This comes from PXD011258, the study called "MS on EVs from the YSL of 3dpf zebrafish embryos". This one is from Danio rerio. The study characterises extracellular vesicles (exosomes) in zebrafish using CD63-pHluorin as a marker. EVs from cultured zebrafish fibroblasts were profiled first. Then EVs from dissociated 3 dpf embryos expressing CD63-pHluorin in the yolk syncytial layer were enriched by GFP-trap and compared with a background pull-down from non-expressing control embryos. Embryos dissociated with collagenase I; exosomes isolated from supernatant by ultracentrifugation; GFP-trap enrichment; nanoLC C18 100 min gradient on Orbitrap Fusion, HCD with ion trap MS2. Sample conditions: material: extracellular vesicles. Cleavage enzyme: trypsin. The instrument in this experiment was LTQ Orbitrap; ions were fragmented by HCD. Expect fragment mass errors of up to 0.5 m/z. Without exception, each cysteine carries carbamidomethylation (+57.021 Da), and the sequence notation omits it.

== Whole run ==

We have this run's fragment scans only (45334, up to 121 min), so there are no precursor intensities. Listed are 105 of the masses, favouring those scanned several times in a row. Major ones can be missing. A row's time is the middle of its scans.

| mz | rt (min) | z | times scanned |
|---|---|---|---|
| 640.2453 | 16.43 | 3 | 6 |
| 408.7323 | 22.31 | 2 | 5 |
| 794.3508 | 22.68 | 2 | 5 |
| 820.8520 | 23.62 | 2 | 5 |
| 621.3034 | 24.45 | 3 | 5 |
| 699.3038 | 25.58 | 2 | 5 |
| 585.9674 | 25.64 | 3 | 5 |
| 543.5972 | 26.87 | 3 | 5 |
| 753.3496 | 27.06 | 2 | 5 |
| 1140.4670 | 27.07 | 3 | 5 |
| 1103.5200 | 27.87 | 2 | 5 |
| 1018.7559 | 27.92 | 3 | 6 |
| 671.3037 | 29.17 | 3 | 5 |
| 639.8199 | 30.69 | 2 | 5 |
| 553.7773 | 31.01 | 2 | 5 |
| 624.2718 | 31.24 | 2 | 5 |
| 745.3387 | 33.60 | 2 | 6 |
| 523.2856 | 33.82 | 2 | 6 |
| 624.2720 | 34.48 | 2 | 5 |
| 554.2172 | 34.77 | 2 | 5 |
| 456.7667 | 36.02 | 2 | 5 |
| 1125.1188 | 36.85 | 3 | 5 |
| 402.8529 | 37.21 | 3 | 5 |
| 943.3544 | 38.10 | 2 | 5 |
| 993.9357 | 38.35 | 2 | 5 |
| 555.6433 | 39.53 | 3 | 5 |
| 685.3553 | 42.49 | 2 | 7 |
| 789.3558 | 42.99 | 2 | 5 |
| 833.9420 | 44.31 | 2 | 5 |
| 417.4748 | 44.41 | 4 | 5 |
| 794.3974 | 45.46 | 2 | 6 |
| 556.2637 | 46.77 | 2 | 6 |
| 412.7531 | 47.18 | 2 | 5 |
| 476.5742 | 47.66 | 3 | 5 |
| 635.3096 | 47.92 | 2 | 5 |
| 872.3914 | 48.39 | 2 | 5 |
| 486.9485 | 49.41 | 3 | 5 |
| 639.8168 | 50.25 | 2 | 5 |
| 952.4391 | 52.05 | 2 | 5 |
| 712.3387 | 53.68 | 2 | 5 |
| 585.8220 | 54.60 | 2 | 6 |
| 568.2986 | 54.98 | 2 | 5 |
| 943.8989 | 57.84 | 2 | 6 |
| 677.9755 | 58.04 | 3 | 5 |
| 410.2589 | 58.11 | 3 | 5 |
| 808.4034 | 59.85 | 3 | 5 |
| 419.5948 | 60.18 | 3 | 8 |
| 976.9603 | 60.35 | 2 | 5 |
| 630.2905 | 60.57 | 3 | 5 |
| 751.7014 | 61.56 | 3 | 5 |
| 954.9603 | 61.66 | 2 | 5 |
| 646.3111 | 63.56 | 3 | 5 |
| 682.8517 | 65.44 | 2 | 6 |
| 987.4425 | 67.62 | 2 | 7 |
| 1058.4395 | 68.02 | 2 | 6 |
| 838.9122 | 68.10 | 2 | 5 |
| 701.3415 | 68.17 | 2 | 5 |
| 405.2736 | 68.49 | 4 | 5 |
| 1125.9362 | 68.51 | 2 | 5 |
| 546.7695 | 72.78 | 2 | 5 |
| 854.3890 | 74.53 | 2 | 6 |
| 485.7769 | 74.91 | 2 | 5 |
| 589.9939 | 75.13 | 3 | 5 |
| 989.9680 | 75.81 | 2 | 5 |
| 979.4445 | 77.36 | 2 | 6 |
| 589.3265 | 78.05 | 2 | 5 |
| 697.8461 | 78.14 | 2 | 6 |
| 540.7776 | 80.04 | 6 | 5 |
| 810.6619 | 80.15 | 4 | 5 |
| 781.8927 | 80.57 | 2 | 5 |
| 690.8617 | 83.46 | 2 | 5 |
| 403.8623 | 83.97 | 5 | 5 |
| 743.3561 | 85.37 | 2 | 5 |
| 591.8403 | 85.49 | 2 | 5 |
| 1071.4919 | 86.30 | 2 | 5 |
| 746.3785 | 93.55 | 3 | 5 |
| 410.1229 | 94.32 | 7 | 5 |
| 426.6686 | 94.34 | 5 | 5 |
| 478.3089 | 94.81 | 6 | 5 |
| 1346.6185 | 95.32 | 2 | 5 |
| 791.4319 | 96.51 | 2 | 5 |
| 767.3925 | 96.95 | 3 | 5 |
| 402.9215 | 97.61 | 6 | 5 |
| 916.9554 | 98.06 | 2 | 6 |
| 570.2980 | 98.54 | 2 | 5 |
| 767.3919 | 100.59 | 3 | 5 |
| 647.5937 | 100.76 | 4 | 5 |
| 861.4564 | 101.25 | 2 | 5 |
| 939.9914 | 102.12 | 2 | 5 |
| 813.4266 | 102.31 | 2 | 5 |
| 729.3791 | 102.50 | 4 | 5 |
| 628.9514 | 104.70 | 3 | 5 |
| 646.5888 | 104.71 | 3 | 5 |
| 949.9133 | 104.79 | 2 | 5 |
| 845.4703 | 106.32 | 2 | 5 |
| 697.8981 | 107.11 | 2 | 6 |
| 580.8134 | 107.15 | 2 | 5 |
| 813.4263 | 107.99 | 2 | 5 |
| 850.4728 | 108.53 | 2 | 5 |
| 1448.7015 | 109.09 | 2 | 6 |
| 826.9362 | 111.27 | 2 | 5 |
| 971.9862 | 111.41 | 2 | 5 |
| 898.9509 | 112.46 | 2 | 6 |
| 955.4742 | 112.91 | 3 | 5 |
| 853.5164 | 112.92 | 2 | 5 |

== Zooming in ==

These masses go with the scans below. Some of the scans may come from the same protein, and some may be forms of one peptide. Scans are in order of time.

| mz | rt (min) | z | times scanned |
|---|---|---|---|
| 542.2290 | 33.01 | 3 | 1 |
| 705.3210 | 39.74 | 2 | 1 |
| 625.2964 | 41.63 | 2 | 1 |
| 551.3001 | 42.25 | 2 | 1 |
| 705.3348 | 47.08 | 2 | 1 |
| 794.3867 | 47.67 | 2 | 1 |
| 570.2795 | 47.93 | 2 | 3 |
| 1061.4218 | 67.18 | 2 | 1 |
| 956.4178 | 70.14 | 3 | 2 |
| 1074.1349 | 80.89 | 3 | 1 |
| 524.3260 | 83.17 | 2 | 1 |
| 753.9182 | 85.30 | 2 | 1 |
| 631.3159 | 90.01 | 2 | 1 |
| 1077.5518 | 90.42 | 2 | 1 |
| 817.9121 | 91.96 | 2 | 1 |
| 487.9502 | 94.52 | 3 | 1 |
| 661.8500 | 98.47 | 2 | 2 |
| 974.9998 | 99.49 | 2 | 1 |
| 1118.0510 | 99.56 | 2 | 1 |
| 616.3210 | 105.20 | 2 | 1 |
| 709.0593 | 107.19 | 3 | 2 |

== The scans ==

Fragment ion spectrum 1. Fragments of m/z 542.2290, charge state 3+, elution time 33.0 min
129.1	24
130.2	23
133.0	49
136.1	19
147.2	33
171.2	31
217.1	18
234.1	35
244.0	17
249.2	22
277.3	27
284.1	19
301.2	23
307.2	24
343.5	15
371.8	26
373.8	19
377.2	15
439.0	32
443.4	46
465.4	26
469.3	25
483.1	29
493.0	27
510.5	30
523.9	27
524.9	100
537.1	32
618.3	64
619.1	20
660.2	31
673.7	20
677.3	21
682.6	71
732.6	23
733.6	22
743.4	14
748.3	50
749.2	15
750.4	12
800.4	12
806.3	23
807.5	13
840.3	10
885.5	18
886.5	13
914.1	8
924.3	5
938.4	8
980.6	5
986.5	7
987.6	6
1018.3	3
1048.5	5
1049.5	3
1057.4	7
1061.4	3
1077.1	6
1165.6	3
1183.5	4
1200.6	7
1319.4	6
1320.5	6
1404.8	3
Leading candidate: CTEADYHAIEGACK - firm
Source protein: Uncharacterized protein isoform X1 (elapor2a, A0AB32T786)
Peaks accounted for:
129.1	24	y1-H2O
130.2	23	?
133.0	49	a1
136.1	19	imm(Y)
147.2	33	y1
171.2	31	?
217.1	18	?
234.1	35	a2
244.0	17	b2-H2O
249.2	22	?
277.3	27	?
284.1	19	?
301.2	23	?
307.2	24	y2
343.5	15	?
371.8	26	?
373.8	19	?
377.2	15	?
439.0	32	b7++
443.4	46	y8++
465.4	26	?
469.3	25	?
483.1	29	?
493.0	27	?
510.5	30	?
523.9	27	?
524.9	100	y9++
537.1	32	?
618.3	64	?
619.1	20	?
660.2	31	b12++
673.7	20	?
677.3	21	y6
682.6	71	y12++
732.6	23	?
733.6	22	?
743.4	14	?
748.3	50	y7
749.2	15	y7 isotope
750.4	12	?
800.4	12	?
806.3	23	?
807.5	13	?
840.3	10	?
885.5	18	y8
886.5	13	?
914.1	8	?
924.3	5	?
938.4	8	?
980.6	5	?
986.5	7	?
987.6	6	?
1018.3	3	?
1048.5	5	y9
1049.5	3	y9 isotope
1057.4	7	?
1061.4	3	b9
1077.1	6	?
1165.6	3	?
1183.5	4	?
1200.6	7	?
1319.4	6	?
1320.5	6	?
1404.8	3	?

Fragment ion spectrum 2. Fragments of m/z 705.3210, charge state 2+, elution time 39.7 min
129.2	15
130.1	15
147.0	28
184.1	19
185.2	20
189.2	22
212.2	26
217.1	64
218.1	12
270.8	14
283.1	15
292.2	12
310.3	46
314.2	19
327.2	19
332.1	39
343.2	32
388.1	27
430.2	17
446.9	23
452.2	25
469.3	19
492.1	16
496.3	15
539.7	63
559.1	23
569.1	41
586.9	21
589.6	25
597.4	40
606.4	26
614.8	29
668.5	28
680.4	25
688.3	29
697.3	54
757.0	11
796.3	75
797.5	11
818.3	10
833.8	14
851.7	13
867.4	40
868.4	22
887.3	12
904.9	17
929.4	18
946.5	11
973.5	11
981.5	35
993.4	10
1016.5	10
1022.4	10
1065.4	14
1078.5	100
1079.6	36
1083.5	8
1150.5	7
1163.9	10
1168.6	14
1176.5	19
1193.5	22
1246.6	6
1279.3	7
Leading candidate: TDDPNAVQCVYK - firm
Source protein: Integrin beta (itgb5, Q1MSX8)
Peaks accounted for:
129.2	15	y1-H2O
130.1	15	y1-NH3
147.0	28	y1
184.1	19	?
185.2	20	?
189.2	22	a2
212.2	26	?
217.1	64	b2
218.1	12	?
270.8	14	?
283.1	15	?
292.2	12	y2-H2O
310.3	46	y2
314.2	19	b3-H2O
327.2	19	?
332.1	39	b3
343.2	32	?
388.1	27	?
430.2	17	?
446.9	23	?
452.2	25	?
469.3	19	?
492.1	16	?
496.3	15	?
539.7	63	y9++
559.1	23	?
569.1	41	y4
586.9	21	?
589.6	25	?
597.4	40	y10++
606.4	26	?
614.8	29	?
668.5	28	?
680.4	25	?
688.3	29	?
697.3	54	y5
757.0	11	?
796.3	75	y6
797.5	11	y6 isotope
818.3	10	?
833.8	14	?
851.7	13	?
867.4	40	y7
868.4	22	y7 isotope
887.3	12	?
904.9	17	?
929.4	18	?
946.5	11	?
973.5	11	?
981.5	35	y8
993.4	10	?
1016.5	10	?
1022.4	10	?
1065.4	14	?
1078.5	100	y9
1079.6	36	y9 isotope
1083.5	8	b10-NH3
1150.5	7	?
1163.9	10	?
1168.6	14	?
1176.5	19	y10-NH3
1193.5	22	y10
1246.6	6	b11-NH3
1279.3	7	?

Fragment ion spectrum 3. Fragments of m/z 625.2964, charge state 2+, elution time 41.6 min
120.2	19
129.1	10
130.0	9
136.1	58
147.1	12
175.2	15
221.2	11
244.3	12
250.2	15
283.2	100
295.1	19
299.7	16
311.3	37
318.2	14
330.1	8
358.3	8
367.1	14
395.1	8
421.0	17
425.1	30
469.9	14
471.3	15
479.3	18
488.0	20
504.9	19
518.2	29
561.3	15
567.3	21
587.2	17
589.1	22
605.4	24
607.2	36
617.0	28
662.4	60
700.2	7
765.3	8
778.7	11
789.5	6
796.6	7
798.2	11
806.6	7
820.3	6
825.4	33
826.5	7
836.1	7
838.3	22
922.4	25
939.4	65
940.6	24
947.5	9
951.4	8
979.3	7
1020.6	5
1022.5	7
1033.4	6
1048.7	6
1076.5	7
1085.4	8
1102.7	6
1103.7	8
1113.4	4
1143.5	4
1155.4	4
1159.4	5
Leading candidate: FYNYGSTVNGK - firm
Source protein: Alpha-2-macroglobulin-like protein 1 (a2m3f, A0AB32TGY7)
Peaks accounted for:
120.2	19	?
129.1	10	y1-H2O
130.0	9	?
136.1	58	imm(Y)
147.1	12	y1
175.2	15	?
221.2	11	?
244.3	12	?
250.2	15	?
283.2	100	a2
295.1	19	?
299.7	16	?
311.3	37	b2
318.2	14	y3
330.1	8	?
358.3	8	?
367.1	14	?
395.1	8	?
421.0	17	?
425.1	30	b3
469.9	14	?
471.3	15	?
479.3	18	?
488.0	20	?
504.9	19	?
518.2	29	y5
561.3	15	?
567.3	21	?
587.2	17	?
589.1	22	?
605.4	24	y6
607.2	36	?
617.0	28	?
662.4	60	y7
700.2	7	?
765.3	8	?
778.7	11	?
789.5	6	?
796.6	7	?
798.2	11	?
806.6	7	?
820.3	6	?
825.4	33	y8
826.5	7	y8 isotope
836.1	7	?
838.3	22	?
922.4	25	y9-NH3
939.4	65	y9
940.6	24	y9 isotope
947.5	9	?
951.4	8	?
979.3	7	?
1020.6	5	?
1022.5	7	?
1033.4	6	?
1048.7	6	?
1076.5	7	?
1085.4	8	?
1102.7	6	y10
1103.7	8	?
1113.4	4	?
1143.5	4	?
1155.4	4	?
1159.4	5	?

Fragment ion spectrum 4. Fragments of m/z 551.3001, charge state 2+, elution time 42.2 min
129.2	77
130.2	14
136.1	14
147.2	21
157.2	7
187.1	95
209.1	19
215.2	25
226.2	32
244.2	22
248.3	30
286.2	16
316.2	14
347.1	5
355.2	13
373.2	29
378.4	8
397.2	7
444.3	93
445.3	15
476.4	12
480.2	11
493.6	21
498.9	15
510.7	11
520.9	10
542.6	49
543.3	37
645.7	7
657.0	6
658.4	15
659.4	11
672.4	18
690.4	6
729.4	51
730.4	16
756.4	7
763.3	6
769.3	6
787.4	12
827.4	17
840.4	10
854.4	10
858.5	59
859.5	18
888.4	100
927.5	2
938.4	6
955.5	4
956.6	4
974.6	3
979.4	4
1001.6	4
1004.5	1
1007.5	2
Leading candidate: DKEWVPVTK - firm
Source protein: Small ribosomal subunit protein uS5 (rps2, Q6NWC3)
Peaks accounted for:
129.2	77	y1-H2O
130.2	14	?
136.1	14	?
147.2	21	y1
157.2	7	?
187.1	95	?
209.1	19	?
215.2	25	?
226.2	32	b2-H2O
244.2	22	b2
248.3	30	y2
286.2	16	?
316.2	14	?
347.1	5	?
355.2	13	b3-H2O
373.2	29	b3
378.4	8	b6++
397.2	7	?
444.3	93	y4
445.3	15	y4 isotope
476.4	12	?
480.2	11	?
493.6	21	?
498.9	15	?
510.7	11	?
520.9	10	?
542.6	49	prec-H2O++
543.3	37	y5
645.7	7	?
657.0	6	?
658.4	15	b5
659.4	11	?
672.4	18	?
690.4	6	?
729.4	51	y6
730.4	16	y6 isotope
756.4	7	?
763.3	6	?
769.3	6	?
787.4	12	?
827.4	17	?
840.4	10	?
854.4	10	b7
858.5	59	y7
859.5	18	y7 isotope
888.4	100	?
927.5	2	a8
938.4	6	b8-NH3
955.5	4	b8
956.6	4	?
974.6	3	?
979.4	4	?
1001.6	4	?
1004.5	1	?
1007.5	2	?

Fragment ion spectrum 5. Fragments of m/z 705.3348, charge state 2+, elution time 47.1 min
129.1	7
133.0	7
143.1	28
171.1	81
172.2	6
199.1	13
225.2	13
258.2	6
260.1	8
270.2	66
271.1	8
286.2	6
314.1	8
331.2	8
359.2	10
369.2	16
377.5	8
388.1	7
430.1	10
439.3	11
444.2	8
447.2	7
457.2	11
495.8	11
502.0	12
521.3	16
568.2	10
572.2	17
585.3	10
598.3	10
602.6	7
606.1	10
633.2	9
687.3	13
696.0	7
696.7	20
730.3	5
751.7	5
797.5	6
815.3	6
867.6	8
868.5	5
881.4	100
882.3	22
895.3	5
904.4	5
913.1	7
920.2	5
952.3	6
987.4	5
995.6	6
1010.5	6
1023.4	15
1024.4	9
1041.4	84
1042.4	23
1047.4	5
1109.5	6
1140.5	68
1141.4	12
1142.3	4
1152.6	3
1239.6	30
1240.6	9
Leading candidate: AVVVCPTDEEYK - firm
Source protein: Heterogeneous nuclear ribonucleoprotein U isoform X1 (hnrnpua, E7F3J2)
Peaks accounted for:
129.1	7	y1-H2O
133.0	7	?
143.1	28	a2
171.1	81	b2
172.2	6	?
199.1	13	?
225.2	13	?
258.2	6	?
260.1	8	?
270.2	66	b3
271.1	8	?
286.2	6	?
314.1	8	?
331.2	8	?
359.2	10	?
369.2	16	b4
377.5	8	?
388.1	7	?
430.1	10	?
439.3	11	y3
444.2	8	?
447.2	7	?
457.2	11	?
495.8	11	?
502.0	12	?
521.3	16	y8++
568.2	10	y4
572.2	17	?
585.3	10	?
598.3	10	?
602.6	7	?
606.1	10	?
633.2	9	?
687.3	13	?
696.0	7	?
696.7	20	?
730.3	5	?
751.7	5	?
797.5	6	?
815.3	6	?
867.6	8	?
868.5	5	?
881.4	100	y7
882.3	22	y7 isotope
895.3	5	?
904.4	5	?
913.1	7	?
920.2	5	?
952.3	6	?
987.4	5	?
995.6	6	?
1010.5	6	?
1023.4	15	y8-H2O
1024.4	9	?
1041.4	84	y8
1042.4	23	y8 isotope
1047.4	5	?
1109.5	6	?
1140.5	68	y9
1141.4	12	y9 isotope
1142.3	4	?
1152.6	3	?
1239.6	30	y10
1240.6	9	y10 isotope

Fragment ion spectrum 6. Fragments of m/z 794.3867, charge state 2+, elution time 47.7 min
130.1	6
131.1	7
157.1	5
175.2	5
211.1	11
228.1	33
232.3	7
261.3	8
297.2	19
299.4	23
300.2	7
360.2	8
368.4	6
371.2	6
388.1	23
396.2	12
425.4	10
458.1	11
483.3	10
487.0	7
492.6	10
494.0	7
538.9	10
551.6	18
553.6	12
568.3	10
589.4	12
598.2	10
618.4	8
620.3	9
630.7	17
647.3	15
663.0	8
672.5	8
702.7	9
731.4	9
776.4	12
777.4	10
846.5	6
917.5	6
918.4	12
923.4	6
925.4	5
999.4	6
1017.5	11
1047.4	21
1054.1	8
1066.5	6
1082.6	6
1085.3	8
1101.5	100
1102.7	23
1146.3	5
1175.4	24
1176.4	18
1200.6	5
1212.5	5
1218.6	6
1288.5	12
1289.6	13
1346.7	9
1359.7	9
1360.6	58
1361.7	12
Leading candidate: VQCVPAGPNTFQNR - fair; or VQALEEANNDLENK picked at isotope +1 - speculative
More than one sequence is compatible with the scan.
Source protein: Myg1 exonuclease (myg1, A0A140LG01), if the peptide is right
Peaks accounted for (first sequence):
130.1	6	?
131.1	7	?
157.1	5	y1-H2O
175.2	5	y1
211.1	11	b2-NH3
228.1	33	b2
232.3	7	?
261.3	8	?
297.2	19	?
299.4	23	?
300.2	7	?
360.2	8	a3
368.4	6	?
371.2	6	b3-NH3
388.1	23	b3
396.2	12	?
425.4	10	?
458.1	11	?
483.3	10	?
487.0	7	b4
492.6	10	?
494.0	7	?
538.9	10	?
551.6	18	y10++
553.6	12	?
568.3	10	?
589.4	12	?
598.2	10	?
618.4	8	?
620.3	9	?
630.7	17	?
647.3	15	y5-H2O
663.0	8	?
672.5	8	?
702.7	9	?
731.4	9	?
776.4	12	?
777.4	10	?
846.5	6	?
917.5	6	?
918.4	12	?
923.4	6	b9
925.4	5	?
999.4	6	?
1017.5	11	?
1047.4	21	?
1054.1	8	?
1066.5	6	?
1082.6	6	?
1085.3	8	?
1101.5	100	y10
1102.7	23	y10 isotope
1146.3	5	?
1175.4	24	?
1176.4	18	?
1200.6	5	y11
1212.5	5	?
1218.6	6	?
1288.5	12	?
1289.6	13	?
1346.7	9	?
1359.7	9	?
1360.6	58	y12
1361.7	12	y12 isotope

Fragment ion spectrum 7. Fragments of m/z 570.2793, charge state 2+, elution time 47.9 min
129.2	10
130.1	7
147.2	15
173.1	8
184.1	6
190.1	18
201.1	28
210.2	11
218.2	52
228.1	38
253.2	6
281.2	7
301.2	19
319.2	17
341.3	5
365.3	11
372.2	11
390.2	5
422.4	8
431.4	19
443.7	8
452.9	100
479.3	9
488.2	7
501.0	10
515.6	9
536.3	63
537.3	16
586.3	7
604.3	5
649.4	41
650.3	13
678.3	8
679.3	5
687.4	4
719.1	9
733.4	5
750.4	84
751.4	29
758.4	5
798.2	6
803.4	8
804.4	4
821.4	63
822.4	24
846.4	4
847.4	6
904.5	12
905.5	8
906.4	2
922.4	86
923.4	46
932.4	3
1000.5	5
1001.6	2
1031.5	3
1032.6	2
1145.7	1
Leading candidate: GCTATLGNFAK - firm
Source protein: Small ribosomal subunit protein uS5 (rps2, Q6NWC3)
Peaks accounted for:
129.2	10	y1-H2O
130.1	7	?
147.2	15	y1
173.1	8	?
184.1	6	?
190.1	18	a2
201.1	28	y2-NH3 or b2-NH3
210.2	11	?
218.2	52	y2
228.1	38	?
253.2	6	?
281.2	7	?
301.2	19	b3-H2O
319.2	17	b3
341.3	5	?
365.3	11	y3
372.2	11	b4-H2O
390.2	5	b4
422.4	8	?
431.4	19	?
443.7	8	?
452.9	100	y9-H2O++
479.3	9	y4
488.2	7	?
501.0	10	?
515.6	9	?
536.3	63	y5
537.3	16	y5 isotope
586.3	7	b6-H2O
604.3	5	b6
649.4	41	y6
650.3	13	y6 isotope
678.3	8	?
679.3	5	?
687.4	4	?
719.1	9	?
733.4	5	y7-NH3
750.4	84	y7
751.4	29	y7 isotope
758.4	5	b8-NH3
798.2	6	?
803.4	8	y8-H2O
804.4	4	?
821.4	63	y8
822.4	24	y8 isotope
846.4	4	?
847.4	6	?
904.5	12	b9-H2O or y9-H2O
905.5	8	?
906.4	2	?
922.4	86	y9 or b9
923.4	46	?
932.4	3	?
1000.5	5	?
1001.6	2	?
1031.5	3	?
1032.6	2	?
1145.7	1	?

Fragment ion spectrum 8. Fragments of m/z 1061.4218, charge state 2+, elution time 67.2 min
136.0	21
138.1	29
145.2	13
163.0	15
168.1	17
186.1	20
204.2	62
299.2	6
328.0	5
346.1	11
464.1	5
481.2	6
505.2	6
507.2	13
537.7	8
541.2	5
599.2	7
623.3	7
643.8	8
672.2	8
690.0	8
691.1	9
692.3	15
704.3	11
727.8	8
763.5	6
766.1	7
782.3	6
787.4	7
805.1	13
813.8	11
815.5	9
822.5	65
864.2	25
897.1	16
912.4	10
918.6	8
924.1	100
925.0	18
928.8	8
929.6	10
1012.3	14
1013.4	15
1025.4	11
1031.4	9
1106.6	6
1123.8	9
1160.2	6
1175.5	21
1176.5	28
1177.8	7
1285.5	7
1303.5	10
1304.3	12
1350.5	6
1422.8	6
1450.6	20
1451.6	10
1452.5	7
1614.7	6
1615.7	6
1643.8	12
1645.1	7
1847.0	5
Leading candidate: ETDYYFQYTECDSTGSR - good
Source protein: Uncharacterized protein isoform X1 (elapor2a, A0AB32T786)
Peaks accounted for:
136.0	21	imm(Y)
138.1	29	?
145.2	13	?
163.0	15	?
168.1	17	?
186.1	20	?
204.2	62	?
299.2	6	?
328.0	5	b3-H2O
346.1	11	b3
464.1	5	?
481.2	6	a4
505.2	6	?
507.2	13	y5
537.7	8	?
541.2	5	?
599.2	7	?
623.3	7	?
643.8	8	?
672.2	8	b5
690.0	8	?
691.1	9	?
692.3	15	?
704.3	11	?
727.8	8	?
763.5	6	?
766.1	7	?
782.3	6	y7
787.4	7	?
805.1	13	?
813.8	11	?
815.5	9	?
822.5	65	?
864.2	25	?
897.1	16	?
912.4	10	?
918.6	8	?
924.1	100	?
925.0	18	?
928.8	8	?
929.6	10	?
1012.3	14	y9
1013.4	15	?
1025.4	11	?
1031.4	9	?
1106.6	6	?
1123.8	9	?
1160.2	6	?
1175.5	21	y10
1176.5	28	?
1177.8	7	?
1285.5	7	y11-H2O
1303.5	10	y11
1304.3	12	?
1350.5	6	?
1422.8	6	?
1450.6	20	y12
1451.6	10	y12 isotope
1452.5	7	?
1614.7	6	?
1615.7	6	?
1643.8	12	?
1645.1	7	?
1847.0	5	?

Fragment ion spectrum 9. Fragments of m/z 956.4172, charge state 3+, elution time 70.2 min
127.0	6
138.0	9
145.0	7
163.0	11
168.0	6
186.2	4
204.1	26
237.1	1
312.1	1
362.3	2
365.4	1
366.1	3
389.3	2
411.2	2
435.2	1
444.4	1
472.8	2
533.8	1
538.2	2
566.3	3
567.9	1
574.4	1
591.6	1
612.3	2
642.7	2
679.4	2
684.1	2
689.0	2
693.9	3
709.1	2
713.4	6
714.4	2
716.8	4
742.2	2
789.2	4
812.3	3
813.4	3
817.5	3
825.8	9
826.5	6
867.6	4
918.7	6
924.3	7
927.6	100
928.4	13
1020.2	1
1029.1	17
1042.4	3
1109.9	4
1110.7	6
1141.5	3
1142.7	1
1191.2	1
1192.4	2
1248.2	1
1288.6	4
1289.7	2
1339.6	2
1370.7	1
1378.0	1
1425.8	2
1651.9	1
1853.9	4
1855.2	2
Leading candidate: no confident match

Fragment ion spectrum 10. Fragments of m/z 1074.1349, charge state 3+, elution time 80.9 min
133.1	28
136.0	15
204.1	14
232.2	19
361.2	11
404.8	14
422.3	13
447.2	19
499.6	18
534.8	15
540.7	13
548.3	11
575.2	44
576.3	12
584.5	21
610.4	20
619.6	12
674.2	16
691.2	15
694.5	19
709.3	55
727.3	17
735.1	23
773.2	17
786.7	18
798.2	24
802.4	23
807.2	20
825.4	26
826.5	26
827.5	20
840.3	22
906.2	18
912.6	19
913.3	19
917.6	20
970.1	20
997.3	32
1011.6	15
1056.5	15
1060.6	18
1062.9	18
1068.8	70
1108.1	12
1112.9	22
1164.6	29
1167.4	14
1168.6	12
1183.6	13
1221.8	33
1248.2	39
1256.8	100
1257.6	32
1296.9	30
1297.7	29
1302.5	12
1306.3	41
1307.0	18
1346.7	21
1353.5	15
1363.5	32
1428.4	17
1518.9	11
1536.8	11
Leading candidate: TSCFNVANNNCDGLNGWEVAGDHIQSGAGR - good
Source protein: Uncharacterized protein isoform X1 (elapor2a, A0AB32T786)
Peaks accounted for:
133.1	28	?
136.0	15	?
204.1	14	?
232.2	19	y2
361.2	11	?
404.8	14	?
422.3	13	?
447.2	19	y5
499.6	18	?
534.8	15	y11++
540.7	13	?
548.3	11	?
575.2	44	y6
576.3	12	y6 isotope
584.5	21	y12++
610.4	20	b5
619.6	12	?
674.2	16	?
691.2	15	b6-H2O
694.5	19	?
709.3	55	b6
727.3	17	?
735.1	23	?
773.2	17	?
786.7	18	?
798.2	24	?
802.4	23	?
807.2	20	?
825.4	26	y8
826.5	26	?
827.5	20	?
840.3	22	?
906.2	18	?
912.6	19	y18++
913.3	19	?
917.6	20	?
970.1	20	y19++
997.3	32	y10
1011.6	15	y28+++
1056.5	15	?
1060.6	18	?
1062.9	18	?
1068.8	70	?
1108.1	12	?
1112.9	22	b20++
1164.6	29	?
1167.4	14	y12
1168.6	12	y12 isotope
1183.6	13	?
1221.8	33	?
1248.2	39	?
1256.8	100	y24++
1257.6	32	?
1296.9	30	y13
1297.7	29	y13 isotope
1302.5	12	?
1306.3	41	y25++
1307.0	18	?
1346.7	21	?
1353.5	15	?
1363.5	32	y26++
1428.4	17	?
1518.9	11	?
1536.8	11	?

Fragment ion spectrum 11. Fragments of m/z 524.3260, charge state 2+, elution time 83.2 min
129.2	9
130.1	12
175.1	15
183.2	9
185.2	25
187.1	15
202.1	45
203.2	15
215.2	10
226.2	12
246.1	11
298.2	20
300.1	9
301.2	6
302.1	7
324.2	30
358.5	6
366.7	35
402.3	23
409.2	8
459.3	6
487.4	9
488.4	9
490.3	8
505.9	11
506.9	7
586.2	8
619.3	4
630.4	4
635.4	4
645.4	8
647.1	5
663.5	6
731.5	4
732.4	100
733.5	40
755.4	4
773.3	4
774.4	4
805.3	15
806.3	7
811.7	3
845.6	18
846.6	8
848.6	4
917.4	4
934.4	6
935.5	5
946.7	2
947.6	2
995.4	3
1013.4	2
Leading candidate: TTIPIIYVK - firm
Source protein: [tau protein] kinase (gsk3ab, Q9YH61)
Peaks accounted for:
129.2	9	?
130.1	12	y1-NH3
175.1	15	a2
183.2	9	?
185.2	25	?
187.1	15	?
202.1	45	?
203.2	15	?
215.2	10	?
226.2	12	?
246.1	11	y2
298.2	20	b3-H2O
300.1	9	?
301.2	6	?
302.1	7	?
324.2	30	?
358.5	6	?
366.7	35	y6++
402.3	23	?
409.2	8	y3
459.3	6	?
487.4	9	?
488.4	9	?
490.3	8	?
505.9	11	?
506.9	7	?
586.2	8	?
619.3	4	?
630.4	4	?
635.4	4	y5
645.4	8	?
647.1	5	?
663.5	6	?
731.5	4	?
732.4	100	y6
733.5	40	y6 isotope
755.4	4	?
773.3	4	?
774.4	4	?
805.3	15	?
806.3	7	?
811.7	3	?
845.6	18	y7
846.6	8	y7 isotope
848.6	4	?
917.4	4	?
934.4	6	?
935.5	5	?
946.7	2	y8
947.6	2	?
995.4	3	?
1013.4	2	?

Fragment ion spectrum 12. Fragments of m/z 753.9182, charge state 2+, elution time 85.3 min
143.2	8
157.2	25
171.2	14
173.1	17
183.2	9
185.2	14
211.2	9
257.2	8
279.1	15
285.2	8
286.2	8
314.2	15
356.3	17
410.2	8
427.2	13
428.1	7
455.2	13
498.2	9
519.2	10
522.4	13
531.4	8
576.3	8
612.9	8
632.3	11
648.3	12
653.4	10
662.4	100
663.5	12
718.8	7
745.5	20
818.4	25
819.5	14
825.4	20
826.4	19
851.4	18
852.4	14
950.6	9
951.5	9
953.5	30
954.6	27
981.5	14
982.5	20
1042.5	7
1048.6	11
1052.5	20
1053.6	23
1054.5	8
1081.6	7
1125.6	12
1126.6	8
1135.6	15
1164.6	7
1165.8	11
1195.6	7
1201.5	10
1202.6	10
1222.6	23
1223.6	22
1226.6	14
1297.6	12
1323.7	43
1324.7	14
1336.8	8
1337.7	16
Leading candidate: AVGGGLVQYSSVLTR - firm
Source protein: Proline-, glutamic acid- and leucine-rich protein 1 (pelp1, A0AA52KV99)
Peaks accounted for:
143.2	8	a2
157.2	25	y1-H2O
171.2	14	b2
173.1	17	?
183.2	9	?
185.2	14	?
211.2	9	?
257.2	8	a4
279.1	15	?
285.2	8	b4
286.2	8	?
314.2	15	a5
356.3	17	?
410.2	8	?
427.2	13	a6
428.1	7	?
455.2	13	b6
498.2	9	?
519.2	10	?
522.4	13	?
531.4	8	?
576.3	8	?
612.9	8	?
632.3	11	?
648.3	12	?
653.4	10	?
662.4	100	y6
663.5	12	y6 isotope
718.8	7	y14++
745.5	20	?
818.4	25	?
819.5	14	?
825.4	20	y7
826.4	19	?
851.4	18	?
852.4	14	?
950.6	9	?
951.5	9	?
953.5	30	y8
954.6	27	?
981.5	14	?
982.5	20	?
1042.5	7	?
1048.6	11	?
1052.5	20	y9
1053.6	23	?
1054.5	8	?
1081.6	7	?
1125.6	12	?
1126.6	8	?
1135.6	15	?
1164.6	7	?
1165.8	11	y10
1195.6	7	?
1201.5	10	?
1202.6	10	?
1222.6	23	y11
1223.6	22	y11 isotope
1226.6	14	?
1297.6	12	?
1323.7	43	?
1324.7	14	?
1336.8	8	y13
1337.7	16	?

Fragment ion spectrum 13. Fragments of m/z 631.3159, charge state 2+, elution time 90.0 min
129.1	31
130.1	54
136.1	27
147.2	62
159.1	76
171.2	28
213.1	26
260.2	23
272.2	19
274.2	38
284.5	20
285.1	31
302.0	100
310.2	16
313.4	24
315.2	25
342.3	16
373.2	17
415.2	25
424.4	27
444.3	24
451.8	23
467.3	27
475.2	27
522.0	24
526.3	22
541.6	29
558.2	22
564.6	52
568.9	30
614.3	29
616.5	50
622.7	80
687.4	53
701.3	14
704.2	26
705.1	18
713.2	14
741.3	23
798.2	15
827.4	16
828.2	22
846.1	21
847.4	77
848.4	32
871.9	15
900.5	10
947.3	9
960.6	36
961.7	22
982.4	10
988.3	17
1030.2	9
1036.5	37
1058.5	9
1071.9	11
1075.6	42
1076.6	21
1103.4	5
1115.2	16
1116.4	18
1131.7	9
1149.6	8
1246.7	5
Leading candidate: WDICAGDAILK - firm
Source protein: Inositol monophosphatase 3 (bpnt2, Q2YDR3)
Peaks accounted for:
129.1	31	y1-H2O
130.1	54	y1-NH3
136.1	27	?
147.2	62	y1
159.1	76	?
171.2	28	?
213.1	26	?
260.2	23	y2
272.2	19	?
274.2	38	a2
284.5	20	?
285.1	31	?
302.0	100	b2
310.2	16	?
313.4	24	?
315.2	25	?
342.3	16	?
373.2	17	y3
415.2	25	b3
424.4	27	y8++
444.3	24	y4
451.8	23	?
467.3	27	?
475.2	27	?
522.0	24	?
526.3	22	?
541.6	29	?
558.2	22	?
564.6	52	?
568.9	30	?
614.3	29	?
616.5	50	y6
622.7	80	prec-H2O++
687.4	53	y7
701.3	14	?
704.2	26	?
705.1	18	?
713.2	14	?
741.3	23	?
798.2	15	?
827.4	16	?
828.2	22	?
846.1	21	?
847.4	77	y8
848.4	32	y8 isotope
871.9	15	?
900.5	10	?
947.3	9	?
960.6	36	y9
961.7	22	y9 isotope
982.4	10	?
988.3	17	?
1030.2	9	?
1036.5	37	?
1058.5	9	y10-NH3
1071.9	11	?
1075.6	42	y10
1076.6	21	y10 isotope
1103.4	5	?
1115.2	16	?
1116.4	18	?
1131.7	9	?
1149.6	8	?
1246.7	5	?

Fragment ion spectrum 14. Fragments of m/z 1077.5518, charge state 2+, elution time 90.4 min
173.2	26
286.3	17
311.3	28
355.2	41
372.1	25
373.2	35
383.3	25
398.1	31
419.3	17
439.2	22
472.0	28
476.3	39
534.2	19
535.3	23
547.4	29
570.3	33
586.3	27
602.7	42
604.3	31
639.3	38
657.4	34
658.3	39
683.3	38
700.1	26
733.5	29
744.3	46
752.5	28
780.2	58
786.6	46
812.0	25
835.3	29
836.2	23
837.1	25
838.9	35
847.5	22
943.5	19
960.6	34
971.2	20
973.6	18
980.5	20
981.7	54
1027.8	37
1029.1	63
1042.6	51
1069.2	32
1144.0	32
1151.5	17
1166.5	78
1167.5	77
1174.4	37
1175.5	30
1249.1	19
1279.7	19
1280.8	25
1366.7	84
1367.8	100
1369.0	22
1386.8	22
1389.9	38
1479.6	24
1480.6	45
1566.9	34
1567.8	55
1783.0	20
Leading candidate: TALSSQSISLADTFQGATVEK - firm
Source protein: Uncharacterized protein isoform X1 (elapor2a, A0AB32T786)
Peaks accounted for:
173.2	26	b2
286.3	17	b3
311.3	28	?
355.2	41	b4-H2O
372.1	25	?
373.2	35	b4
383.3	25	?
398.1	31	?
419.3	17	?
439.2	22	?
472.0	28	?
476.3	39	y4
534.2	19	?
535.3	23	?
547.4	29	y5
570.3	33	b6-H2O
586.3	27	y6-H2O
602.7	42	?
604.3	31	y6
639.3	38	?
657.4	34	b7-H2O
658.3	39	b7-NH3
683.3	38	?
700.1	26	?
733.5	29	?
744.3	46	?
752.5	28	?
780.2	58	?
786.6	46	?
812.0	25	?
835.3	29	?
836.2	23	?
837.1	25	?
838.9	35	?
847.5	22	a9
943.5	19	?
960.6	34	?
971.2	20	?
973.6	18	?
980.5	20	y9
981.7	54	?
1027.8	37	?
1029.1	63	?
1042.6	51	?
1069.2	32	?
1144.0	32	?
1151.5	17	?
1166.5	78	y11
1167.5	77	?
1174.4	37	?
1175.5	30	?
1249.1	19	?
1279.7	19	y12
1280.8	25	?
1366.7	84	y13
1367.8	100	?
1369.0	22	?
1386.8	22	?
1389.9	38	?
1479.6	24	?
1480.6	45	?
1566.9	34	y15
1567.8	55	?
1783.0	20	?

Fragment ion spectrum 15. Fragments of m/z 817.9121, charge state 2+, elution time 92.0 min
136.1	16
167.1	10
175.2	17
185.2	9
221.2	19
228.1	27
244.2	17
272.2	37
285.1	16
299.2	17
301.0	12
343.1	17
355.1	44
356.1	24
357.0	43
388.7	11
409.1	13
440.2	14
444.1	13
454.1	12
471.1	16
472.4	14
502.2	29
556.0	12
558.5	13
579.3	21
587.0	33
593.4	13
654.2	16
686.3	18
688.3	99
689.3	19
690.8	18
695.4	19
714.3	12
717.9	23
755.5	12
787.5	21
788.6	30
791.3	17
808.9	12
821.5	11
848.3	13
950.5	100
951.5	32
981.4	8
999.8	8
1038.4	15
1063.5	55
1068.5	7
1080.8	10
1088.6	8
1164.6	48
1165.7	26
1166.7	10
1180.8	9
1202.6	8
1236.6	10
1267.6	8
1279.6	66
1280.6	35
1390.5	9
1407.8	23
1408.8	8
Leading candidate: AGVQDTIYVWTEPR - firm
Source protein: Uncharacterized protein isoform X1 (elapor2a, A0AB32T786)
Peaks accounted for:
136.1	16	imm(Y)
167.1	10	?
175.2	17	y1
185.2	9	?
221.2	19	?
228.1	27	b3
244.2	17	?
272.2	37	y2
285.1	16	?
299.2	17	?
301.0	12	?
343.1	17	?
355.1	44	?
356.1	24	b4
357.0	43	?
388.7	11	?
409.1	13	?
440.2	14	?
444.1	13	?
454.1	12	?
471.1	16	b5
472.4	14	?
502.2	29	y4
556.0	12	?
558.5	13	?
579.3	21	?
587.0	33	?
593.4	13	?
654.2	16	?
686.3	18	?
688.3	99	y5
689.3	19	y5 isotope
690.8	18	?
695.4	19	?
714.3	12	?
717.9	23	?
755.5	12	?
787.5	21	y6
788.6	30	?
791.3	17	?
808.9	12	prec-H2O++
821.5	11	?
848.3	13	b8
950.5	100	y7
951.5	32	y7 isotope
981.4	8	?
999.8	8	?
1038.4	15	?
1063.5	55	y8
1068.5	7	?
1080.8	10	?
1088.6	8	?
1164.6	48	y9
1165.7	26	y9 isotope
1166.7	10	?
1180.8	9	?
1202.6	8	?
1236.6	10	?
1267.6	8	?
1279.6	66	y10
1280.6	35	y10 isotope
1390.5	9	?
1407.8	23	y11
1408.8	8	y11 isotope

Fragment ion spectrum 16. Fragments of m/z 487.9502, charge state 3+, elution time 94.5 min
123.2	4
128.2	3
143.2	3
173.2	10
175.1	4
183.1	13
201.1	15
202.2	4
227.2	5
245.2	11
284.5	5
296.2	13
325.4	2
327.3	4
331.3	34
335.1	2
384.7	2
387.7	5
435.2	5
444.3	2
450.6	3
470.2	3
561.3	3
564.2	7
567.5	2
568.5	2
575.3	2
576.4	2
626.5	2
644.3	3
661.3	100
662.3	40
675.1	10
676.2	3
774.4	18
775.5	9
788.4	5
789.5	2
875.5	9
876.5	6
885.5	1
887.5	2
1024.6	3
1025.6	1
Leading candidate: LPVQHVLNLLCR - good
Source protein: Proline-, glutamic acid- and leucine-rich protein 1 (pelp1, A0AA52KV99)
Peaks accounted for:
123.2	4	?
128.2	3	?
143.2	3	?
173.2	10	?
175.1	4	y1
183.1	13	a2
201.1	15	?
202.2	4	?
227.2	5	?
245.2	11	?
284.5	5	?
296.2	13	?
325.4	2	?
327.3	4	?
331.3	34	?
335.1	2	y2
384.7	2	?
387.7	5	?
435.2	5	?
444.3	2	y7++
450.6	3	?
470.2	3	?
561.3	3	y4
564.2	7	?
567.5	2	?
568.5	2	?
575.3	2	b5
576.4	2	?
626.5	2	?
644.3	3	b11++
661.3	100	?
662.3	40	?
675.1	10	y11++
676.2	3	?
774.4	18	?
775.5	9	?
788.4	5	y6
789.5	2	y6 isotope
875.5	9	?
876.5	6	?
885.5	1	?
887.5	2	y7
1024.6	3	y8
1025.6	1	y8 isotope

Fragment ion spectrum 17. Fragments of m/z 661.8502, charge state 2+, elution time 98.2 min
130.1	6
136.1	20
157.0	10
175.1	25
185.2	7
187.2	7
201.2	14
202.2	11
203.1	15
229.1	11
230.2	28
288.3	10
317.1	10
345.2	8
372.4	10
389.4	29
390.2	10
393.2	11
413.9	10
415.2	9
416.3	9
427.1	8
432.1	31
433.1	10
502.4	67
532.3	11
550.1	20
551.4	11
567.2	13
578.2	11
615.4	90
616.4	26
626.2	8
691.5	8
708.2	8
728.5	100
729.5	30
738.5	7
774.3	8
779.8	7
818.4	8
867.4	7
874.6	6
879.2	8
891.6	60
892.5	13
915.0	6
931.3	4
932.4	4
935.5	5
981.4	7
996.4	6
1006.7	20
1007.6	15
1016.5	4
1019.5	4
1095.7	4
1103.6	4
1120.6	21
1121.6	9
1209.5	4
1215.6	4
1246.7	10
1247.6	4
Leading candidate: SDNDYLILTLR - firm
Source protein: Uncharacterized protein isoform X1 (elapor2a, A0AB32T786)
Peaks accounted for:
130.1	6	?
136.1	20	imm(Y)
157.0	10	y1-H2O
175.1	25	y1
185.2	7	b2-H2O
187.2	7	?
201.2	14	?
202.2	11	?
203.1	15	b2
229.1	11	?
230.2	28	?
288.3	10	y2
317.1	10	b3
345.2	8	?
372.4	10	?
389.4	29	y3
390.2	10	y3 isotope
393.2	11	?
413.9	10	?
415.2	9	b4-NH3
416.3	9	?
427.1	8	?
432.1	31	b4
433.1	10	b4 isotope
502.4	67	y4
532.3	11	?
550.1	20	?
551.4	11	?
567.2	13	a5
578.2	11	b5-NH3
615.4	90	y5
616.4	26	y5 isotope
626.2	8	?
691.5	8	?
708.2	8	b6
728.5	100	y6
729.5	30	y6 isotope
738.5	7	?
774.3	8	?
779.8	7	?
818.4	8	?
867.4	7	?
874.6	6	y7-NH3
879.2	8	?
891.6	60	y7
892.5	13	y7 isotope
915.0	6	?
931.3	4	?
932.4	4	?
935.5	5	?
981.4	7	?
996.4	6	?
1006.7	20	y8
1007.6	15	y8 isotope
1016.5	4	?
1019.5	4	?
1095.7	4	?
1103.6	4	y9-NH3
1120.6	21	y9
1121.6	9	y9 isotope
1209.5	4	?
1215.6	4	?
1246.7	10	?
1247.6	4	?

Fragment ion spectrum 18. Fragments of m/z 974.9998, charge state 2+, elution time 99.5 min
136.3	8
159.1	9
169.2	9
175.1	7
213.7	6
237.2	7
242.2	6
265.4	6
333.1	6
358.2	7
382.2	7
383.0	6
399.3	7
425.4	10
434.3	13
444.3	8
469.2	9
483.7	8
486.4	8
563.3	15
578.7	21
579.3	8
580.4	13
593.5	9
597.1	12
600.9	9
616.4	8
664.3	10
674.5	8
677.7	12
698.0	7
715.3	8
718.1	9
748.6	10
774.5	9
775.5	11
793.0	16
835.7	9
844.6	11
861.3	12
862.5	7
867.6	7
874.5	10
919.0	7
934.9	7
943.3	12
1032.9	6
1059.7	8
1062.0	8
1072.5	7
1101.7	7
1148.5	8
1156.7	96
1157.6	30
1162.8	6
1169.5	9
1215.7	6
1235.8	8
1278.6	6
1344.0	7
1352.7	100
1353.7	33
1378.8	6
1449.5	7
Leading candidate: YTFGQPVPGQVLVEVCR - firm
Source protein: Alpha-2-macroglobulin-like protein 1 (a2m3f, A0AB32TGY7)
Peaks accounted for:
136.3	8	?
159.1	9	?
169.2	9	?
175.1	7	y1
213.7	6	?
237.2	7	a2
242.2	6	?
265.4	6	?
333.1	6	?
358.2	7	?
382.2	7	?
383.0	6	?
399.3	7	?
425.4	10	?
434.3	13	y3
444.3	8	?
469.2	9	b4
483.7	8	?
486.4	8	?
563.3	15	y4
578.7	21	y10++
579.3	8	?
580.4	13	?
593.5	9	?
597.1	12	b5
600.9	9	?
616.4	8	?
664.3	10	?
674.5	8	?
677.7	12	?
698.0	7	?
715.3	8	?
718.1	9	?
748.6	10	?
774.5	9	?
775.5	11	y6
793.0	16	?
835.7	9	?
844.6	11	?
861.3	12	?
862.5	7	?
867.6	7	?
874.5	10	y7
919.0	7	?
934.9	7	?
943.3	12	?
1032.9	6	?
1059.7	8	y9
1062.0	8	?
1072.5	7	?
1101.7	7	?
1148.5	8	?
1156.7	96	y10
1157.6	30	y10 isotope
1162.8	6	?
1169.5	9	?
1215.7	6	?
1235.8	8	?
1278.6	6	?
1344.0	7	?
1352.7	100	y12
1353.7	33	y12 isotope
1378.8	6	?
1449.5	7	?

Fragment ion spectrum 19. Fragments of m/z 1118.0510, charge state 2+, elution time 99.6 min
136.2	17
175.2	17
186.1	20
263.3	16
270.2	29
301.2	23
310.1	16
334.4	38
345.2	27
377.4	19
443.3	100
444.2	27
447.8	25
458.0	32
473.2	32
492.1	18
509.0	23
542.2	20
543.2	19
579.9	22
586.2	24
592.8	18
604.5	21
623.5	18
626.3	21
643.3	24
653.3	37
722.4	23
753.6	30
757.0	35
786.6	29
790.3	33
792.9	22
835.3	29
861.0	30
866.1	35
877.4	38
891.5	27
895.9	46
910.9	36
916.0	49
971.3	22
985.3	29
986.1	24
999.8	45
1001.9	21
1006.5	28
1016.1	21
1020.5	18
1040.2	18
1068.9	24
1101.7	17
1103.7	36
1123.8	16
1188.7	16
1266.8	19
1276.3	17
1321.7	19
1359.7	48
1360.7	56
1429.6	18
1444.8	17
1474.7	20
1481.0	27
Leading candidate: IGYAPTTGDPIEEFTTVPGNR - firm
Source protein: Collagen alpha-1(XII) chain (col12a1a, A0AB32TBL0)
Peaks accounted for:
136.2	17	imm(Y)
175.2	17	y1
186.1	20	?
263.3	16	?
270.2	29	?
301.2	23	?
310.1	16	?
334.4	38	b3
345.2	27	?
377.4	19	a4
443.3	100	y4
444.2	27	y4 isotope
447.8	25	?
458.0	32	?
473.2	32	?
492.1	18	?
509.0	23	?
542.2	20	y5
543.2	19	?
579.9	22	?
586.2	24	?
592.8	18	?
604.5	21	?
623.5	18	?
626.3	21	y6-NH3
643.3	24	y6
653.3	37	?
722.4	23	?
753.6	30	?
757.0	35	?
786.6	29	?
790.3	33	?
792.9	22	?
835.3	29	?
861.0	30	?
866.1	35	?
877.4	38	?
891.5	27	y8
895.9	46	?
910.9	36	?
916.0	49	y17++
971.3	22	?
985.3	29	?
986.1	24	?
999.8	45	?
1001.9	21	?
1006.5	28	?
1016.1	21	?
1020.5	18	y9
1040.2	18	?
1068.9	24	?
1101.7	17	?
1103.7	36	?
1123.8	16	?
1188.7	16	?
1266.8	19	?
1276.3	17	?
1321.7	19	?
1359.7	48	y12
1360.7	56	?
1429.6	18	?
1444.8	17	?
1474.7	20	y13
1481.0	27	?

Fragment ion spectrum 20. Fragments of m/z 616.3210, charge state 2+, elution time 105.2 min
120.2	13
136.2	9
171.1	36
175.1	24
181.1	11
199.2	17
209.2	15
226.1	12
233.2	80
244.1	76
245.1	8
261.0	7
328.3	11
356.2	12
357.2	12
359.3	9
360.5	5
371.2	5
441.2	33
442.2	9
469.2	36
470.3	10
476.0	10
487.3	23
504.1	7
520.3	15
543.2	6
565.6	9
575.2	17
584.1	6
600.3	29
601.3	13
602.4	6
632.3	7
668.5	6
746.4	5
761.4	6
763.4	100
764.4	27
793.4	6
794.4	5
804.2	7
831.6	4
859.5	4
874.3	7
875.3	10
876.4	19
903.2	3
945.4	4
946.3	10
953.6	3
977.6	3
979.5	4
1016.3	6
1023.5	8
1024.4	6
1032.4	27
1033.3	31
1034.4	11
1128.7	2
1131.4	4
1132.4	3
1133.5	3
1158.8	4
Leading candidate: (-17.03)-QPFIYIQDPK - firm
Source protein: a variant or close relative of Alpha-2-macroglobulin-like protein 1 (a2m3f, A0AB32TGY7)
Peaks accounted for:
120.2	13	imm(F)
136.2	9	imm(Y)
171.1	36	?
175.1	24	?
181.1	11	a2
199.2	17	?
209.2	15	b2
226.1	12	y2-H2O
233.2	80	?
244.1	76	y2
245.1	8	?
261.0	7	?
328.3	11	a3
356.2	12	b3
357.2	12	?
359.3	9	y3
360.5	5	?
371.2	5	?
441.2	33	a4
442.2	9	?
469.2	36	b4
470.3	10	?
476.0	10	?
487.3	23	y4
504.1	7	?
520.3	15	?
543.2	6	?
565.6	9	?
575.2	17	?
584.1	6	?
600.3	29	y5
601.3	13	y5 isotope
602.4	6	?
632.3	7	b5
668.5	6	?
746.4	5	y6-NH3
761.4	6	?
763.4	100	y6
764.4	27	y6 isotope
793.4	6	?
794.4	5	?
804.2	7	?
831.6	4	?
859.5	4	y7-NH3
874.3	7	?
875.3	10	?
876.4	19	y7
903.2	3	?
945.4	4	?
946.3	10	?
953.6	3	?
977.6	3	?
979.5	4	?
1016.3	6	?
1023.5	8	y8
1024.4	6	y8 isotope
1032.4	27	?
1033.3	31	?
1034.4	11	?
1128.7	2	?
1131.4	4	?
1132.4	3	?
1133.5	3	?
1158.8	4	?

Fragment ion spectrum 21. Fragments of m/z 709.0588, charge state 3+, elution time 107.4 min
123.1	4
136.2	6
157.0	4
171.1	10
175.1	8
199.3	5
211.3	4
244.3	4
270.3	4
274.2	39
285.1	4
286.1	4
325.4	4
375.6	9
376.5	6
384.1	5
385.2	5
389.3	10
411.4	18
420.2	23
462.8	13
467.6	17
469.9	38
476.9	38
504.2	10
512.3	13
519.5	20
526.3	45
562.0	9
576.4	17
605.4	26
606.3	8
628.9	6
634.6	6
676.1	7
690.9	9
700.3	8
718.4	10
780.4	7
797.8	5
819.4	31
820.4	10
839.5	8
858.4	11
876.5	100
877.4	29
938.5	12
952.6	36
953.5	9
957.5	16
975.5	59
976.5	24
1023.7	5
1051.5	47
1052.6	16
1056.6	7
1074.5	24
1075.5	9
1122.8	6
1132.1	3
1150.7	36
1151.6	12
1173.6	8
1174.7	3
Leading candidate: LPGRENLTAVVVGTITDDVR - firm
Source protein: Ribosomal protein L18 (rpl18, Q6DGL0)
Peaks accounted for:
123.1	4	?
136.2	6	?
157.0	4	y1-H2O
171.1	10	?
175.1	8	y1
199.3	5	?
211.3	4	b2
244.3	4	?
270.3	4	?
274.2	39	y2
285.1	4	?
286.1	4	?
325.4	4	?
375.6	9	?
376.5	6	?
384.1	5	?
385.2	5	?
389.3	10	y3
411.4	18	?
420.2	23	?
462.8	13	?
467.6	17	?
469.9	38	?
476.9	38	b9++
504.2	10	y4
512.3	13	?
519.5	20	?
526.3	45	b10++
562.0	9	?
576.4	17	?
605.4	26	y5
606.3	8	y5 isotope
628.9	6	?
634.6	6	?
676.1	7	?
690.9	9	?
700.3	8	?
718.4	10	y6
780.4	7	b7
797.8	5	?
819.4	31	y7
820.4	10	y7 isotope
839.5	8	?
858.4	11	y8-H2O
876.5	100	y8
877.4	29	y8 isotope
938.5	12	?
952.6	36	b9
953.5	9	b9 isotope
957.5	16	y9-H2O
975.5	59	y9
976.5	24	y9 isotope
1023.7	5	?
1051.5	47	b10
1052.6	16	b10 isotope
1056.6	7	y10-H2O
1074.5	24	y10
1075.5	9	y10 isotope
1122.8	6	?
1132.1	3	?
1150.7	36	b11
1151.6	12	b11 isotope
1173.6	8	y11
1174.7	3	y11 isotope

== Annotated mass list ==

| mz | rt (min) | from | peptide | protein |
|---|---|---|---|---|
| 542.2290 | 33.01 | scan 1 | CTEADYHAIEGACK | elapor2a |
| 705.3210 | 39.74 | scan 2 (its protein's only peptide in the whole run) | TDDPNAVQCVYK | itgb5 (rests on one peptide) |
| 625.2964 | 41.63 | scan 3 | FYNYGSTVNGK | a2m3f |
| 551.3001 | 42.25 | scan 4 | DKEWVPVTK | rps2 |
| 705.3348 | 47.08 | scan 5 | AVVVCPTDEEYK | hnrnpua |
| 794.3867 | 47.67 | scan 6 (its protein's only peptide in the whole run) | VQCVPAGPNTFQNR (uncertain) | myg1, if the peptide is right (rests on one peptide) |
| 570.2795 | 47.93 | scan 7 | GCTATLGNFAK | rps2 |
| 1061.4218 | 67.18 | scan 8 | ETDYYFQYTECDSTGSR | elapor2a |
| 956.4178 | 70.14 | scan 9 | unknown | - |
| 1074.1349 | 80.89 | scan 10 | TSCFNVANNNCDGLNGWEVAGDHIQSGAGR | elapor2a |
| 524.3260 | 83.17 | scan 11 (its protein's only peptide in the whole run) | TTIPIIYVK | gsk3ab (rests on one peptide) |
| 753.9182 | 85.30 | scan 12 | AVGGGLVQYSSVLTR | pelp1 |
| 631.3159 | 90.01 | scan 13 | WDICAGDAILK | bpnt2 |
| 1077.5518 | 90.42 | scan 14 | TALSSQSISLADTFQGATVEK | elapor2a |
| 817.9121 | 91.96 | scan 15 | AGVQDTIYVWTEPR | elapor2a |
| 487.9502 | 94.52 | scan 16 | LPVQHVLNLLCR | pelp1 |
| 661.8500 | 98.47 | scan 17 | SDNDYLILTLR | elapor2a |
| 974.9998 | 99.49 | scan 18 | YTFGQPVPGQVLVEVCR | a2m3f |
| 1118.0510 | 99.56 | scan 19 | IGYAPTTGDPIEEFTTVPGNR | col12a1a |
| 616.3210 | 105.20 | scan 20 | (-17.03)-QPFIYIQDPK | a variant or close relative of a2m3f |
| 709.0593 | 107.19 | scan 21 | LPGRENLTAVVVGTITDDVR | rpl18 |

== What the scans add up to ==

- Scans 1, 8, 10, 14, 15 and 17: 6 peptides of Uncharacterized protein isoform X1 (elapor2a, A0AB32T786). These scans cover residues 44-60, 432-472, 749-769 and 856-883 of its 1082 residues.
- Scans 3, 18 and 20: 3 peptides of Alpha-2-macroglobulin-like protein 1 (a2m3f, A0AB32TGY7) or of its close relatives.
- Scans 4 and 7: 2 peptides of Small ribosomal subunit protein uS5 (rps2, Q6NWC3). These scans cover residues 43-51 and 214-224 of its 280 residues.
- Scans 12 and 16: 2 peptides of Proline-, glutamic acid- and leucine-rich protein 1 (pelp1, A0AA52KV99). These scans cover residues 304-315 and 354-368 of its 1212 residues.